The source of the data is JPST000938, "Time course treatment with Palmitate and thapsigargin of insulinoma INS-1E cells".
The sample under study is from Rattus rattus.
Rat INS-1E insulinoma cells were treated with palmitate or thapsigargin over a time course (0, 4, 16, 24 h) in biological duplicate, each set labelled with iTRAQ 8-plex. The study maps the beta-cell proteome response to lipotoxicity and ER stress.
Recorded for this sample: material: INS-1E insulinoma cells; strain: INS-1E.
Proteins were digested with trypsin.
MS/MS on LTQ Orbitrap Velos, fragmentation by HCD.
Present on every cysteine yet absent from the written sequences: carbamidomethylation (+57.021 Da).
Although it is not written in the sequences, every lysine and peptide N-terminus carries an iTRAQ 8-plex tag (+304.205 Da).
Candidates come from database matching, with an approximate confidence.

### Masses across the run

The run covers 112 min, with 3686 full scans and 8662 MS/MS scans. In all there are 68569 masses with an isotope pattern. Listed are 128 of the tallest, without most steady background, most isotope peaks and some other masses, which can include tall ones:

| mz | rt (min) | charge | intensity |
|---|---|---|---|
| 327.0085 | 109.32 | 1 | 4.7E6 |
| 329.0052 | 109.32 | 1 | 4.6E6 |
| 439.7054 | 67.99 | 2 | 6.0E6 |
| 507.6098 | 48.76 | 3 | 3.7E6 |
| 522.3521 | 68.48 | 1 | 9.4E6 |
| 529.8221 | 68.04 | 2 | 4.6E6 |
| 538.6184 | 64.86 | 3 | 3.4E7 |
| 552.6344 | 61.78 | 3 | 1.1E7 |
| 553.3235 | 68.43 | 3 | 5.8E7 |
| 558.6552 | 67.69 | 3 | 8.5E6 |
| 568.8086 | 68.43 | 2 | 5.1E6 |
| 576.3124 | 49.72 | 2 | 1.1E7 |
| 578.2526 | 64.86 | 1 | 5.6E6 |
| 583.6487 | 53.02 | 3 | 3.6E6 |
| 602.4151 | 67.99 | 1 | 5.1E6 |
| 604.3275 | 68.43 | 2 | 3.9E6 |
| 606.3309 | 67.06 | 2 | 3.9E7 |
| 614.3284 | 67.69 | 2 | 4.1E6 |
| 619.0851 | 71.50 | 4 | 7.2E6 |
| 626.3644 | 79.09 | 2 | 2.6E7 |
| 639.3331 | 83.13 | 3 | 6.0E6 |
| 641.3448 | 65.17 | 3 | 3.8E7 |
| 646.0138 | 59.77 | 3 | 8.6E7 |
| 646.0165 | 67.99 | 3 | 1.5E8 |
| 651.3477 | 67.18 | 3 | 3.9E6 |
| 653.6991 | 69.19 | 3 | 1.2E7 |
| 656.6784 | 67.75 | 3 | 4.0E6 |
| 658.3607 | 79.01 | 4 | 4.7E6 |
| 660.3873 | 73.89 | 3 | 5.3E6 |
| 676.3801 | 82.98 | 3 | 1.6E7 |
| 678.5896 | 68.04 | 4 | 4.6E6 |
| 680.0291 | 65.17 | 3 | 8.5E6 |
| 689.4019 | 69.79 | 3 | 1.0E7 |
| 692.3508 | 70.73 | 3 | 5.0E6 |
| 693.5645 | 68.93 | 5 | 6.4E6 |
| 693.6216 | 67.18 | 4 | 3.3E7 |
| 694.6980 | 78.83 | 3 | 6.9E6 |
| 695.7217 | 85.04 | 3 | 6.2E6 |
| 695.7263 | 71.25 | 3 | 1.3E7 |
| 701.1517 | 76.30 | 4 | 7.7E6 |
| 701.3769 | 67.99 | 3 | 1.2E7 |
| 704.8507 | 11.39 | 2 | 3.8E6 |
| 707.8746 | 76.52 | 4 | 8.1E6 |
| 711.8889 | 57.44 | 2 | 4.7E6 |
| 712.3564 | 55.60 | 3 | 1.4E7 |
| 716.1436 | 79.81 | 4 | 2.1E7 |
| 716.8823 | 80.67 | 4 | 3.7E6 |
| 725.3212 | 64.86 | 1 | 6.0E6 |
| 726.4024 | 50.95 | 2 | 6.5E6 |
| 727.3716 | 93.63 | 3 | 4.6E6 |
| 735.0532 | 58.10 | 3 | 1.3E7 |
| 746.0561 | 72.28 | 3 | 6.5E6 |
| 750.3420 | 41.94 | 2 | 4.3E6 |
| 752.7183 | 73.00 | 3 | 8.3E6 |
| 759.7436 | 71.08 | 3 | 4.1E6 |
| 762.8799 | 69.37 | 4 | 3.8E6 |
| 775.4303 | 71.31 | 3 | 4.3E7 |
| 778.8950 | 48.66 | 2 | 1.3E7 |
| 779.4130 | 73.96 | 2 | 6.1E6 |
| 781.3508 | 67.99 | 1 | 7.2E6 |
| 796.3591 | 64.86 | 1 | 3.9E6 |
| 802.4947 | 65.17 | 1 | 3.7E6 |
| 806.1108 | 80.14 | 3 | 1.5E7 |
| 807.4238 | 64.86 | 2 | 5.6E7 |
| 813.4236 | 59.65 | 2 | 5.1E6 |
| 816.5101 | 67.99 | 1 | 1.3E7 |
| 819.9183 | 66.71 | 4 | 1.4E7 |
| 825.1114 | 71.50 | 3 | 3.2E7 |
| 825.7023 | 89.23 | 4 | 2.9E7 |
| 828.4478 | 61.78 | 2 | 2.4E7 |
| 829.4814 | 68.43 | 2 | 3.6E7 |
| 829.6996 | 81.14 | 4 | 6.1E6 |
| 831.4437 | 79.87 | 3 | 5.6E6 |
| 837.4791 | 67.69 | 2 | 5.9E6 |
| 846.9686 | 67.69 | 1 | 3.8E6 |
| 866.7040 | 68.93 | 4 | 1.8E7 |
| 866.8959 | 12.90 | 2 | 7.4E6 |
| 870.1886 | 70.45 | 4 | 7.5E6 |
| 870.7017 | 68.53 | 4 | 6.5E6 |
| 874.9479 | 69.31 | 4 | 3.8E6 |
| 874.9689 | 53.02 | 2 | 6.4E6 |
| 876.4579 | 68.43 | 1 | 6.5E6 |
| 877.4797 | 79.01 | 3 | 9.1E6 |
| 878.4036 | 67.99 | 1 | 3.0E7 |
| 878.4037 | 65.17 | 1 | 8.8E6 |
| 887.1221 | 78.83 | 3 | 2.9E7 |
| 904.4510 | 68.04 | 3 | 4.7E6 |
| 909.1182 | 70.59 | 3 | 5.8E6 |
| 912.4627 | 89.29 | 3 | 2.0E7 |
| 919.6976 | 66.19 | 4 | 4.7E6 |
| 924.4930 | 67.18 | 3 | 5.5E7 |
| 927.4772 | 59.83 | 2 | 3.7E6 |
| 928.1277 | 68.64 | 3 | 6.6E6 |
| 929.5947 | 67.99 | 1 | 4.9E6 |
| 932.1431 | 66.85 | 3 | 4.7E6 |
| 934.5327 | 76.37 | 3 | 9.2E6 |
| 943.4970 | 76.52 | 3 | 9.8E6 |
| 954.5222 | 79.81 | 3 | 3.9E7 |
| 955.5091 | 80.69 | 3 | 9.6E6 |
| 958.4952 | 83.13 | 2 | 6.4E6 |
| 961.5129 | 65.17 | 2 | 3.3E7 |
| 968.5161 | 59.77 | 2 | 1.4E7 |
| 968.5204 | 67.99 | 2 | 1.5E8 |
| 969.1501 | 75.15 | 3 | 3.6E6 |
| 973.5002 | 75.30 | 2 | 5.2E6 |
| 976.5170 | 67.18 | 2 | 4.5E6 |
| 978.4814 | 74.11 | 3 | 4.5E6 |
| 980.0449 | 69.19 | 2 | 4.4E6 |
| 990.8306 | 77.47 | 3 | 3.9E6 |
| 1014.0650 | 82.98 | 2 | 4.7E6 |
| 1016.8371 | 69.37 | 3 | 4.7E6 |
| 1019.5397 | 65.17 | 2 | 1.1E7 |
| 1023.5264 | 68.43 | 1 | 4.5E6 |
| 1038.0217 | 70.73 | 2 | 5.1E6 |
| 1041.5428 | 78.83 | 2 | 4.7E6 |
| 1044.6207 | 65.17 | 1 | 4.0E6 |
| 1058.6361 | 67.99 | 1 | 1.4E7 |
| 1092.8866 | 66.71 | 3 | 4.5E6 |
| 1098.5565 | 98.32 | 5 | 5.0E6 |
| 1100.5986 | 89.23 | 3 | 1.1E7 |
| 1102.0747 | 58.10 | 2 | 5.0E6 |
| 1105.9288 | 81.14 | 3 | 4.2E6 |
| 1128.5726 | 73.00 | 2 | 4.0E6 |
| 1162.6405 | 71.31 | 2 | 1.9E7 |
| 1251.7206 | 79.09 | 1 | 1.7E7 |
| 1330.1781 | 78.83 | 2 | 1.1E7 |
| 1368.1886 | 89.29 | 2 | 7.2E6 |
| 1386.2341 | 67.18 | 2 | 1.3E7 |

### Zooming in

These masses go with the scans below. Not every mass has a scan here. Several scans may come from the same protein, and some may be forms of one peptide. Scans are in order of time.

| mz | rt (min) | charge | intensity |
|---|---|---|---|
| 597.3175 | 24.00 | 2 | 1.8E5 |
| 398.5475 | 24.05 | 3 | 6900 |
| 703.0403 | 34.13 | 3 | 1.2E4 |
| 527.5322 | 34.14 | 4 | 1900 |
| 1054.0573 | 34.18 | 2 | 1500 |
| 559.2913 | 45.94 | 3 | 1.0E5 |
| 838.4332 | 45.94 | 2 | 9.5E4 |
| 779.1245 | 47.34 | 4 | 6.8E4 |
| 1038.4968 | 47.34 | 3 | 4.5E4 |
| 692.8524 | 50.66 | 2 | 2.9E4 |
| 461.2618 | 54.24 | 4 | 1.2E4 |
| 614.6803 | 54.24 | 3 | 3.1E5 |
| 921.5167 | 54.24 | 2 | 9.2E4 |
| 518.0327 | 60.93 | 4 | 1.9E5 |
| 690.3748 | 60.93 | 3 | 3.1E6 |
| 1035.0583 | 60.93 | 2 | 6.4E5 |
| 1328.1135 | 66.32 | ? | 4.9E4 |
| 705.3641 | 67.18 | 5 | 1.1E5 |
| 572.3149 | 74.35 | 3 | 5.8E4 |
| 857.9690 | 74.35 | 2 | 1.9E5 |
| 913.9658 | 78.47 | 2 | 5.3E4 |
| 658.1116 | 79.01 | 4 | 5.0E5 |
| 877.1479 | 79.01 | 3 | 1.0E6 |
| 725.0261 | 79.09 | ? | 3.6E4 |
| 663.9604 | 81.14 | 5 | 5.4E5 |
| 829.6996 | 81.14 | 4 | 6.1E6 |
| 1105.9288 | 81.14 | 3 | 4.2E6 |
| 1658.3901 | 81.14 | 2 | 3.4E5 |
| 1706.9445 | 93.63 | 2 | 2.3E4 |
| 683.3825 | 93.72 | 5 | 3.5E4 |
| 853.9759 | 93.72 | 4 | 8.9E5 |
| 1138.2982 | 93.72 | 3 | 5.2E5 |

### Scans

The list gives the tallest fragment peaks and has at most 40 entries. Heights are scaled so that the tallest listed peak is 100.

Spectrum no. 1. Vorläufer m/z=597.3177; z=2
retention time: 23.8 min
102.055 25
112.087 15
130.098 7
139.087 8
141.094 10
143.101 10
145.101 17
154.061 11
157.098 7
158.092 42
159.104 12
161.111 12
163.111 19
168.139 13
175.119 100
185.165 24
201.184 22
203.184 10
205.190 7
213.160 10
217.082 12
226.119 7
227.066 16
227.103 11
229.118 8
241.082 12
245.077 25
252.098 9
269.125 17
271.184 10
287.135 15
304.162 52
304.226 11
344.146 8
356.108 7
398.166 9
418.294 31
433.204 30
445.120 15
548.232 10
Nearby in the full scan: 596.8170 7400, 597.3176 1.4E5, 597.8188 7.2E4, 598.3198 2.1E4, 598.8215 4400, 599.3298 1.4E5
Possible sequences: {"LVEDEER": "99%"}
Fragment annotation:
175.119: y_1
304.162: y_2
433.204: y_3
548.232: y_4
418.294: b_1
158.092: y_1-NH3
287.135: y_2-NH3
217.082: ED-CO internal
227.066: ED-H2O internal
229.118: VE internal
245.077: ED internal
344.146: VED internal
102.055: immonium E
112.087: immonium R-NH3

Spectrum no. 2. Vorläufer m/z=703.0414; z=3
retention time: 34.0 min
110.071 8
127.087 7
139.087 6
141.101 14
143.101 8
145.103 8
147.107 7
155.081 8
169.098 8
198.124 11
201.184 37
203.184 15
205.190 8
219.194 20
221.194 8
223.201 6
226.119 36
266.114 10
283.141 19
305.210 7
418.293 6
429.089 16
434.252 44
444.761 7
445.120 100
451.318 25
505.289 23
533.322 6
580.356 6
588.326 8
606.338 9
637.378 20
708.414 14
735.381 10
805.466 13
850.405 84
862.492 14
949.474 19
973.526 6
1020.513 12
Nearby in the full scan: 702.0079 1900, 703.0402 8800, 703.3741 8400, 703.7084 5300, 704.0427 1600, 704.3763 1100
Possible sequences: {"EATEDVAPQGPAGEK": "99%"}
Fragment annotation:
451.318: y_1
580.356: y_2
637.378: y_3
708.414: y_4
805.466: y_5
862.492: y_6
434.252: b_1
505.289: b_2
606.338: b_3
735.381: b_4
850.405: b_5
949.474: b_6
1020.513: b_7
973.526: y_7-NH3
588.326: b_3-H2O
127.087: GP-CO internal
141.101: AP-CO internal
155.081: GP internal
169.098: AP internal
198.124: PQ-CO internal
226.119: PQ internal
283.141: PQG internal
305.210: cleaved tag

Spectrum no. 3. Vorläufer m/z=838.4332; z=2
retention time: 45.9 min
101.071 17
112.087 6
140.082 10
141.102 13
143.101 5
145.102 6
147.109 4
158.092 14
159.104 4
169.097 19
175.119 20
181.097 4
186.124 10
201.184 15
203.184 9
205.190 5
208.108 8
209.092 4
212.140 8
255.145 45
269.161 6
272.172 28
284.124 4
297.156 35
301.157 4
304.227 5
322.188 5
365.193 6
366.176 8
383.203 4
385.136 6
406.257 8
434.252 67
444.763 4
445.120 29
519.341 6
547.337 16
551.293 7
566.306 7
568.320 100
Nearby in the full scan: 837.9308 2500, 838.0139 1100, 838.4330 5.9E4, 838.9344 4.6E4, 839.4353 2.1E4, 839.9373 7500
Possible sequences: {"ELIM(ox)GEDPAQPR": "90%"}
Fragment annotation:
175.119: y_1
272.172: y_2
568.320: y_5
434.252: b_1
547.337: b_2
158.092: y_1-NH3
255.145: y_2-NH3
383.203: y_3-NH3
551.293: y_5-NH3
406.257: a_1
519.341: a_2
141.102: PA-CO internal
169.097: PA internal
284.124: DPA internal
297.156: PAQ internal
101.071: immonium Q
112.087: immonium R-NH3

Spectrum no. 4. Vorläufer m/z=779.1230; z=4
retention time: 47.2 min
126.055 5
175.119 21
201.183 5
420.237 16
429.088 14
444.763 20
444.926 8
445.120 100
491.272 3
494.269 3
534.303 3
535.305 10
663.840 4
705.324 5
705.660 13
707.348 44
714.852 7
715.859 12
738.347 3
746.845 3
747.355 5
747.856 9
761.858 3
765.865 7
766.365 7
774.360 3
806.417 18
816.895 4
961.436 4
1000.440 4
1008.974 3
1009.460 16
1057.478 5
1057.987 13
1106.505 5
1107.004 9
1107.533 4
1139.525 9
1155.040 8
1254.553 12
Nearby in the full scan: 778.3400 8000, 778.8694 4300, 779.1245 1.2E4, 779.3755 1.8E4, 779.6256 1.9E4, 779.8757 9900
Possible sequences: {"DATDVPPPPCQTPAGPETEEEPYRR": "90%"}
Fragment annotation:
175.119: y_1
494.269: y_3
765.865: y_13++
1008.974: y_17++
1057.478: y_18++
705.324: y_18+++
420.237: b_1
491.272: b_2
707.348: b_4
806.417: b_5
961.436: y_7-NH3
1000.440: y_17-NH3++
766.365: y_13++ iso1

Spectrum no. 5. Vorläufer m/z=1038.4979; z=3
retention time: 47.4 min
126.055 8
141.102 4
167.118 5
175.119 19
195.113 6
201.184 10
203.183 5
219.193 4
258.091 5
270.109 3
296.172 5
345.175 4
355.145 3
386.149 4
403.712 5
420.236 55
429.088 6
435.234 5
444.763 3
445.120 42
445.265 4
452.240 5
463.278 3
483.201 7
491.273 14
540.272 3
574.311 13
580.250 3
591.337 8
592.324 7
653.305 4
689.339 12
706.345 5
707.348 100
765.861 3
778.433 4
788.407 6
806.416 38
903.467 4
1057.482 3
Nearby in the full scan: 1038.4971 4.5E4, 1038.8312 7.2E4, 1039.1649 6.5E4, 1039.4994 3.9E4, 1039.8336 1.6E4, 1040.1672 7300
The same neutral mass as scan 4, at another charge and at about the same time. Recurring here: scan 4's b_1, b_2, b_4, b_5, y_1, y_13++ and y_18++.
Possible sequences: {"DATDVPPPPCQTPAGPETEEEPYRR": "99%"}
Fragment annotation:
175.119: y_1
591.337: y_4
296.172: y_4++
653.305: y_10++
765.861: y_13++
1057.482: y_18++
420.236: b_1
491.273: b_2
592.324: b_3
707.348: b_4
806.416: b_5
903.467: b_6
574.311: b_3-H2O
689.339: b_4-H2O
788.407: b_5-H2O
463.278: a_2
778.433: a_5
167.118: PP-CO internal
195.113: PP internal
258.091: PC internal
355.145: PPC internal
386.149: PCQ internal
483.201: PPCQ internal
580.250: PPPCQ internal

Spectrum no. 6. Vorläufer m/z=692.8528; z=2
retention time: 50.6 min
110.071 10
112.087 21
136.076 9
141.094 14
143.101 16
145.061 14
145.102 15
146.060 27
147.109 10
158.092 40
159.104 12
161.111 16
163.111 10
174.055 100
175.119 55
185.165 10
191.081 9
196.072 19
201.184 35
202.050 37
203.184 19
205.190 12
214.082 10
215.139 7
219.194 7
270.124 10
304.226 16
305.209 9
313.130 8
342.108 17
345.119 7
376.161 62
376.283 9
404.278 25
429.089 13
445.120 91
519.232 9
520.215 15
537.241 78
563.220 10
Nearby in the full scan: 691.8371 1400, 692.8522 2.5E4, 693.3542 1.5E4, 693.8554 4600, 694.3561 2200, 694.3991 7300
Possible sequences: not identified

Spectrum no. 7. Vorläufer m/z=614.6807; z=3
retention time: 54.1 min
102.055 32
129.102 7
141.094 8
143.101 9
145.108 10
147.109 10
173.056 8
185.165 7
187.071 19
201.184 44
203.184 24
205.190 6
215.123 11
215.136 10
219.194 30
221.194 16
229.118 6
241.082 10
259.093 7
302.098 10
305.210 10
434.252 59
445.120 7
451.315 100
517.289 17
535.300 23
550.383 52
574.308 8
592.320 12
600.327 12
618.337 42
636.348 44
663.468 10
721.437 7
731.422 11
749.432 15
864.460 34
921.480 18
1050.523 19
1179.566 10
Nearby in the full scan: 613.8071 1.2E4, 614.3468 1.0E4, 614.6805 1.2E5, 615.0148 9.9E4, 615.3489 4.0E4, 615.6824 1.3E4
Possible sequences: {"ETTIDGEELVK": "99%"}
Fragment annotation:
451.315: y_1
550.383: y_2
663.468: y_3
434.252: b_1
535.300: b_2
636.348: b_3
749.432: b_4
864.460: b_5
921.480: b_6
1050.523: b_7
1179.566: b_8
517.289: b_2-H2O
618.337: b_3-H2O
731.422: b_4-H2O
721.437: a_4
173.056: DG internal
187.071: GE internal
215.136: TI internal
229.118: ID internal
241.082: EE-H2O internal
259.093: EE internal
302.098: DGE internal
102.055: immonium E
305.210: cleaved tag

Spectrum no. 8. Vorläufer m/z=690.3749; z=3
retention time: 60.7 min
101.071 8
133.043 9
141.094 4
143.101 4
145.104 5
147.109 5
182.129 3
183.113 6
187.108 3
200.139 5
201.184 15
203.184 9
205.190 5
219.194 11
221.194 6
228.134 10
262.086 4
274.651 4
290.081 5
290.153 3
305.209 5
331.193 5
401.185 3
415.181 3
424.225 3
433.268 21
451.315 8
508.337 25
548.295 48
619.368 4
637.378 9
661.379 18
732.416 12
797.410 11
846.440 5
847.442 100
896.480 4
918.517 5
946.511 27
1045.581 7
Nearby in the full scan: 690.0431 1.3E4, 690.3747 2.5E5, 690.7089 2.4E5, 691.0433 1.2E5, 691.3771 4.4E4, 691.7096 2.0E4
Possible sequences: {"QDLADVVQVCEGK": "99%"}
Fragment annotation:
451.315: y_1
508.337: y_2
637.378: y_3
797.410: y_4
896.480: y_5
433.268: b_1
548.295: b_2
661.379: b_3
732.416: b_4
847.442: b_5
946.511: b_6
1045.581: b_7
619.368: y_3-H2O
918.517: a_6
200.139: VQ-CO internal
228.134: VQ internal
262.086: CE-CO internal
290.081: CE internal
415.181: DLAD internal
101.071: immonium Q
133.043: immonium C(cam)
305.209: cleaved tag

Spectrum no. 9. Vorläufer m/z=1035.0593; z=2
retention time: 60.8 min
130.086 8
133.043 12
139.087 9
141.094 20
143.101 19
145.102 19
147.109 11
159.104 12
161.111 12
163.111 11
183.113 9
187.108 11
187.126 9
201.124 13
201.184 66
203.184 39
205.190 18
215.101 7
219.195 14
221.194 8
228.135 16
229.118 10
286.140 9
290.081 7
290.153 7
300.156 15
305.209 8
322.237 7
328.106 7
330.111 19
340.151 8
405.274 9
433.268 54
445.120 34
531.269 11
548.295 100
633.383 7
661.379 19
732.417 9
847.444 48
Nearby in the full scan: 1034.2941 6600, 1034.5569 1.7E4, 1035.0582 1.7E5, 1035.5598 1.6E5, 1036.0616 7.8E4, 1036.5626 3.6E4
Same neutral mass as scan 8, in a different charge state and at about the same time. Shared peaks include that scan's b_1, b_2, b_3, b_4 and b_5.
Possible sequences: {"QDLADVVQVCEGK": "90%"}
Fragment annotation:
433.268: b_1
548.295: b_2
661.379: b_3
732.417: b_4
847.444: b_5
531.269: b_2-NH3
405.274: a_1
633.383: a_3
286.140: ADV internal
300.156: DLA internal
133.043: immonium C(cam)
305.209: cleaved tag

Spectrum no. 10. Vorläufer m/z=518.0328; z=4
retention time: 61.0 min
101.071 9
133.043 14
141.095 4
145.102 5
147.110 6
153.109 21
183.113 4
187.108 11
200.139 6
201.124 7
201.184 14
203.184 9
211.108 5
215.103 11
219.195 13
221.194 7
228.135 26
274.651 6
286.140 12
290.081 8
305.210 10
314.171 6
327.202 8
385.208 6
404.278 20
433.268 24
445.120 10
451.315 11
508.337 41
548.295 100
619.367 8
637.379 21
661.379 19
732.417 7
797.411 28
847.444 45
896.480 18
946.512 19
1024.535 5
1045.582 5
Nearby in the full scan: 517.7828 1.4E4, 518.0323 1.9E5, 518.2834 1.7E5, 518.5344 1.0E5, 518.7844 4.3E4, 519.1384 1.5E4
Same neutral mass as scan 8, at another charge and at about the same time. Shared peaks include scan 8's b_5, b_6, b_7, y_1, y_2, y_3, y_4 and y_5.
Possible sequences: {"QDLADVVQVCEGK": "99%"}
Fragment annotation:
451.315: y_1
508.337: y_2
637.379: y_3
797.411: y_4
896.480: y_5
1024.535: y_6
433.268: b_1
548.295: b_2
661.379: b_3
732.417: b_4
847.444: b_5
946.512: b_6
1045.582: b_7
619.367: y_3-H2O
187.108: DV-CO internal
200.139: VQ-CO internal
215.103: DV internal
228.135: VQ internal
286.140: ADV internal
290.081: CE internal
314.171: DVV internal
327.202: VVQ internal
385.208: ADVV internal
101.071: immonium Q
133.043: immonium C(cam)
305.210: cleaved tag

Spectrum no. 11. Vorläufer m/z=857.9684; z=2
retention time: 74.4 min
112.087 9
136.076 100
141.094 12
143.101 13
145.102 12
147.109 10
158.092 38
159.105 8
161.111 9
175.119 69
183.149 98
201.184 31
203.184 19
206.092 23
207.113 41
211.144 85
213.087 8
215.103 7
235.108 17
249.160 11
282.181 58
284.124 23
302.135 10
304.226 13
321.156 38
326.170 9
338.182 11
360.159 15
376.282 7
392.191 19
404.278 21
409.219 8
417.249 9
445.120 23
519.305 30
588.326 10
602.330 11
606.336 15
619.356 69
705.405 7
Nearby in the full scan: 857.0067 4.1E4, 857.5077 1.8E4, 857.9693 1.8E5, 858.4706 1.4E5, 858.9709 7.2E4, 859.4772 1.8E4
Possible sequences: {"VDSVYLDPLAYR": "99%"}
Fragment annotation:
175.119: y_1
338.182: y_2
409.219: y_3
619.356: y_5
404.278: b_1
519.305: b_2
606.336: b_3
705.405: b_4
158.092: y_1-NH3
321.156: y_2-NH3
392.191: y_3-NH3
602.330: y_5-NH3
588.326: b_3-H2O
376.282: a_1
183.149: PL-CO internal
207.113: AY-CO internal
211.144: PL internal
213.087: DP internal
235.108: AY internal
282.181: PLA internal
284.124: DSV-H2O internal
302.135: DSV internal
326.170: LDP internal
112.087: immonium R-NH3
136.076: immonium Y

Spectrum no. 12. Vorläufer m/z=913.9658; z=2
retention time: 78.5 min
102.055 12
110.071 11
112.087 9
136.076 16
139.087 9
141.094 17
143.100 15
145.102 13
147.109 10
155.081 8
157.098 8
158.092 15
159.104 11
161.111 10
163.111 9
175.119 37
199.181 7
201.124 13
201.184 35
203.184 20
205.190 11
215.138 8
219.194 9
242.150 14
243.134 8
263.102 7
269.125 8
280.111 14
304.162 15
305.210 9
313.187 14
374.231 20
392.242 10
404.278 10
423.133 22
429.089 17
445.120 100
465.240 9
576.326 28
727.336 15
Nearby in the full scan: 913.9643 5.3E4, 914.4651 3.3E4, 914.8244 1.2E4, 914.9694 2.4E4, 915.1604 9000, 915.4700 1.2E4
Possible sequences: {"CFDLQALLEEER": "90%"}
Fragment annotation:
175.119: y_1
304.162: y_2
465.240: b_1
727.336: b_3
158.092: y_1-NH3
102.055: immonium E
112.087: immonium R-NH3
305.210: cleaved tag

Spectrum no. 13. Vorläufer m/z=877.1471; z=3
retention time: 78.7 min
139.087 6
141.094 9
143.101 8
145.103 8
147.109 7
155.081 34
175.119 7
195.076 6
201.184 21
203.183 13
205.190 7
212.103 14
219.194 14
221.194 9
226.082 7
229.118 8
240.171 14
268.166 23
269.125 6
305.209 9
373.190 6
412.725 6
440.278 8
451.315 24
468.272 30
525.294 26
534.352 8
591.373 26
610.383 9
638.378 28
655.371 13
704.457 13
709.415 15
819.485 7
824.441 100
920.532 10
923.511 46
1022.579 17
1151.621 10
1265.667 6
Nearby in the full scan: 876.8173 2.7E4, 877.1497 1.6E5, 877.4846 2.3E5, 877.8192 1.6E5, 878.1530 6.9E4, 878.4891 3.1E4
Possible sequences: {"YGLADVVENPGIITDIGM(ox)K": "99%"}
Fragment annotation:
451.315: y_1
655.371: y_3
468.272: b_1
525.294: b_2
638.378: b_3
709.415: b_4
824.441: b_5
923.511: b_6
1022.579: b_7
1151.621: b_8
1265.667: b_9
534.352: y_2-CH4SO
591.373: y_3-CH4SO
704.457: y_4-CH4SO
819.485: y_5-CH4SO
920.532: y_6-CH4SO
440.278: a_1
610.383: a_3
155.081: PG internal
212.103: NP internal
229.118: VE internal
268.166: PGI internal
269.125: NPG internal
305.209: cleaved tag

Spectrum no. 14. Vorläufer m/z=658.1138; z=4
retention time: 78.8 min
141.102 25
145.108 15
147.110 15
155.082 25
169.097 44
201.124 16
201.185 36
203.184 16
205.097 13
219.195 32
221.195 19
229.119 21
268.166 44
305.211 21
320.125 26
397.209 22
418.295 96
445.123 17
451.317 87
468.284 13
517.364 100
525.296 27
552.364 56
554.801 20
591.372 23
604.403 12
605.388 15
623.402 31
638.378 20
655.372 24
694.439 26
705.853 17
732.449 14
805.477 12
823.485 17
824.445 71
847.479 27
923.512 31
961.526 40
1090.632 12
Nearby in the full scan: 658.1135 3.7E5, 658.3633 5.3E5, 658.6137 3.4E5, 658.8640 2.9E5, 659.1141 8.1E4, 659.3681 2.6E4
Same neutral mass as scan 13, in a different charge state and at about the same time. Recurring here: that scan's b_2, b_3, b_5, b_6, y_1 and y_3.
Possible sequences: {"YGLADVVENPGIITDIGM(ox)K": "90%"}
Fragment annotation:
451.317: y_1
655.372: y_3
525.296: b_2
638.378: b_3
824.445: b_5
923.512: b_6
591.372: y_3-CH4SO
268.166: PGI internal
305.211: cleaved tag

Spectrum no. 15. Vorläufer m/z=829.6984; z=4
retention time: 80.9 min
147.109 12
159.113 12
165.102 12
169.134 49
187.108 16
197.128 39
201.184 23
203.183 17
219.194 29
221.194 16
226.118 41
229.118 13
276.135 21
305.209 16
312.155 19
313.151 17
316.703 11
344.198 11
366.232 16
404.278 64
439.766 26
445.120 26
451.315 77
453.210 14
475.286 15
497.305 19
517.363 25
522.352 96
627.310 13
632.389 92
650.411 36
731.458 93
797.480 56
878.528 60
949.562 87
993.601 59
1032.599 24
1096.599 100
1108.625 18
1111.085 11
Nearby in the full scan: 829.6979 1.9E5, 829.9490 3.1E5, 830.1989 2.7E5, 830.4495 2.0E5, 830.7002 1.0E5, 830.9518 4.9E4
Possible sequences: {"VIDVFAM(ox)PQSGTGVSVEAVDPVFQAK": "99%"}
Fragment annotation:
451.315: y_1
522.352: y_2
650.411: y_3
797.480: y_4
993.601: y_6
497.305: y_6++
1108.625: y_7
404.278: b_1
517.363: b_2
632.389: b_3
731.458: b_4
878.528: b_5
949.562: b_6
1096.599: b_7
1032.599: b_7-CH4SO
159.113: VS-CO internal
169.134: PV-CO internal
187.108: VS internal
197.128: PV internal
226.118: PQ internal
229.118: ID internal
276.135: FQ internal
312.155: VDP internal
313.151: PQS internal
344.198: PVF internal
305.209: cleaved tag

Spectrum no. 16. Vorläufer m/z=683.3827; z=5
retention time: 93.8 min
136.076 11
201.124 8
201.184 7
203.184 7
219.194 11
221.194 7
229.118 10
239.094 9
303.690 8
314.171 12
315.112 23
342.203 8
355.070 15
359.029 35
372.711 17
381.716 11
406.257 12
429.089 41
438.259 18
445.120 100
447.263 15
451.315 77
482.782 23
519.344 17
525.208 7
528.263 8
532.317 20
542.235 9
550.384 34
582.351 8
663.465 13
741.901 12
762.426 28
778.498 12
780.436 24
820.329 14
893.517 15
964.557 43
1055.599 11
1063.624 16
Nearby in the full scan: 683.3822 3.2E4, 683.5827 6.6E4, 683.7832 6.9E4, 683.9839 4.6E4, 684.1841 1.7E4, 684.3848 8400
Possible sequences: {"TISSSLAVVDLIDAIQPGCINYDLVK": "90%"}
Fragment annotation:
451.315: y_1
550.384: y_2
663.465: y_3
778.498: y_4
1055.599: y_6
741.901: y_10++
406.257: b_1
519.344: b_2
780.436: b_5
893.517: b_6
964.557: b_7
1063.624: b_8
762.426: b_5-H2O
201.124: IS internal
229.118: DL internal
314.171: VVD internal
315.112: PGC internal
342.203: DLI internal
542.235: PGCIN internal
136.076: immonium Y

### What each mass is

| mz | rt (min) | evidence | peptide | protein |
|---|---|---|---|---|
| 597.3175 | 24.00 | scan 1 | LVEDEER | Dync1h1 |
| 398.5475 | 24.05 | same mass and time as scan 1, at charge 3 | LVEDEER | Dync1h1 |
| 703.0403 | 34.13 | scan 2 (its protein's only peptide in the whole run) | EATEDVAPQGPAGEK | Amph (rests on one peptide) |
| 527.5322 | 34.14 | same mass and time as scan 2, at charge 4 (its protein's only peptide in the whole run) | EATEDVAPQGPAGEK | Amph (rests on one peptide) |
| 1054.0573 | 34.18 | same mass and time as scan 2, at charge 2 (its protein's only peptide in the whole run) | EATEDVAPQGPAGEK | Amph (rests on one peptide) |
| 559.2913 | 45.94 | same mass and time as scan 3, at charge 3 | ELIM(ox)GEDPAQPR | Chd3 |
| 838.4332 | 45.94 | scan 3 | ELIM(ox)GEDPAQPR | Chd3 |
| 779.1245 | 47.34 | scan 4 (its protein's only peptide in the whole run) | DATDVPPPPCQTPAGPETEEEPYRR | Mtx1 (rests on one peptide) |
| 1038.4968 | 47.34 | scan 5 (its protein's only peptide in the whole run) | DATDVPPPPCQTPAGPETEEEPYRR | Mtx1 (rests on one peptide) |
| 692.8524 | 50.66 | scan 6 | not assigned | - |
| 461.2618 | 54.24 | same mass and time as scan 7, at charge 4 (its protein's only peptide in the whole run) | ETTIDGEELVK | Kif11 (rests on one peptide) |
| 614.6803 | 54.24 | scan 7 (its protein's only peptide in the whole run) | ETTIDGEELVK | Kif11 (rests on one peptide) |
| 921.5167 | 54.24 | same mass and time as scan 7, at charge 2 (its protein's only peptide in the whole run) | ETTIDGEELVK | Kif11 (rests on one peptide) |
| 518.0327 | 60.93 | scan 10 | QDLADVVQVCEGK | Dync1h1 |
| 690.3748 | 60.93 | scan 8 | QDLADVVQVCEGK | Dync1h1 |
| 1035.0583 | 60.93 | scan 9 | QDLADVVQVCEGK | Dync1h1 |
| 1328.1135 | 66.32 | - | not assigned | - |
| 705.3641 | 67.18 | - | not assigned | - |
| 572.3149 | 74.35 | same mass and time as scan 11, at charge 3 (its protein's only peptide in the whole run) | VDSVYLDPLAYR | Gsdme (rests on one peptide) |
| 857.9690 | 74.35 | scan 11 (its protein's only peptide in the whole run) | VDSVYLDPLAYR | Gsdme (rests on one peptide) |
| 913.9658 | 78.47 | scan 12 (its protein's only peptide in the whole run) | CFDLQALLEEER | Slmap (rests on one peptide) |
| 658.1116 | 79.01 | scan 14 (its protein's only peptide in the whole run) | YGLADVVENPGIITDIGM(ox)K | Fbxo38 (rests on one peptide) |
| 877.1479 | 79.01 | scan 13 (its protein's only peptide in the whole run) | YGLADVVENPGIITDIGM(ox)K | Fbxo38 (rests on one peptide) |
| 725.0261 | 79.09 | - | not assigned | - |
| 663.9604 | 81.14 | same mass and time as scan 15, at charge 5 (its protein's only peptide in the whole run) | VIDVFAM(ox)PQSGTGVSVEAVDPVFQAK | Psmd14 (rests on one peptide) |
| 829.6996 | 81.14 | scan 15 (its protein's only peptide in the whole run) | VIDVFAM(ox)PQSGTGVSVEAVDPVFQAK | Psmd14 (rests on one peptide) |
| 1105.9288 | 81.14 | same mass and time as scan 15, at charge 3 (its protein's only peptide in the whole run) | VIDVFAM(ox)PQSGTGVSVEAVDPVFQAK | Psmd14 (rests on one peptide) |
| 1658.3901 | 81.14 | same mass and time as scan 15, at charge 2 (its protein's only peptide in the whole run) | VIDVFAM(ox)PQSGTGVSVEAVDPVFQAK | Psmd14 (rests on one peptide) |
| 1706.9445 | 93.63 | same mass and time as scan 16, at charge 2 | TISSSLAVVDLIDAIQPGCINYDLVK | Pls3 |
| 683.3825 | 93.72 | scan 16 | TISSSLAVVDLIDAIQPGCINYDLVK | Pls3 |
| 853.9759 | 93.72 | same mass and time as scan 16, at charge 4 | TISSSLAVVDLIDAIQPGCINYDLVK | Pls3 |
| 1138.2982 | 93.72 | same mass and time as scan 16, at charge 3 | TISSSLAVVDLIDAIQPGCINYDLVK | Pls3 |

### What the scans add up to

- Scans 1, 8, 9 and 10: 2 peptides of Cytoplasmic dynein 1 heavy chain 1 (Dync1h1, P38650, Rattus norvegicus). These scans cover residues 2835-2841 and 4427-4439 of its 4644 residues.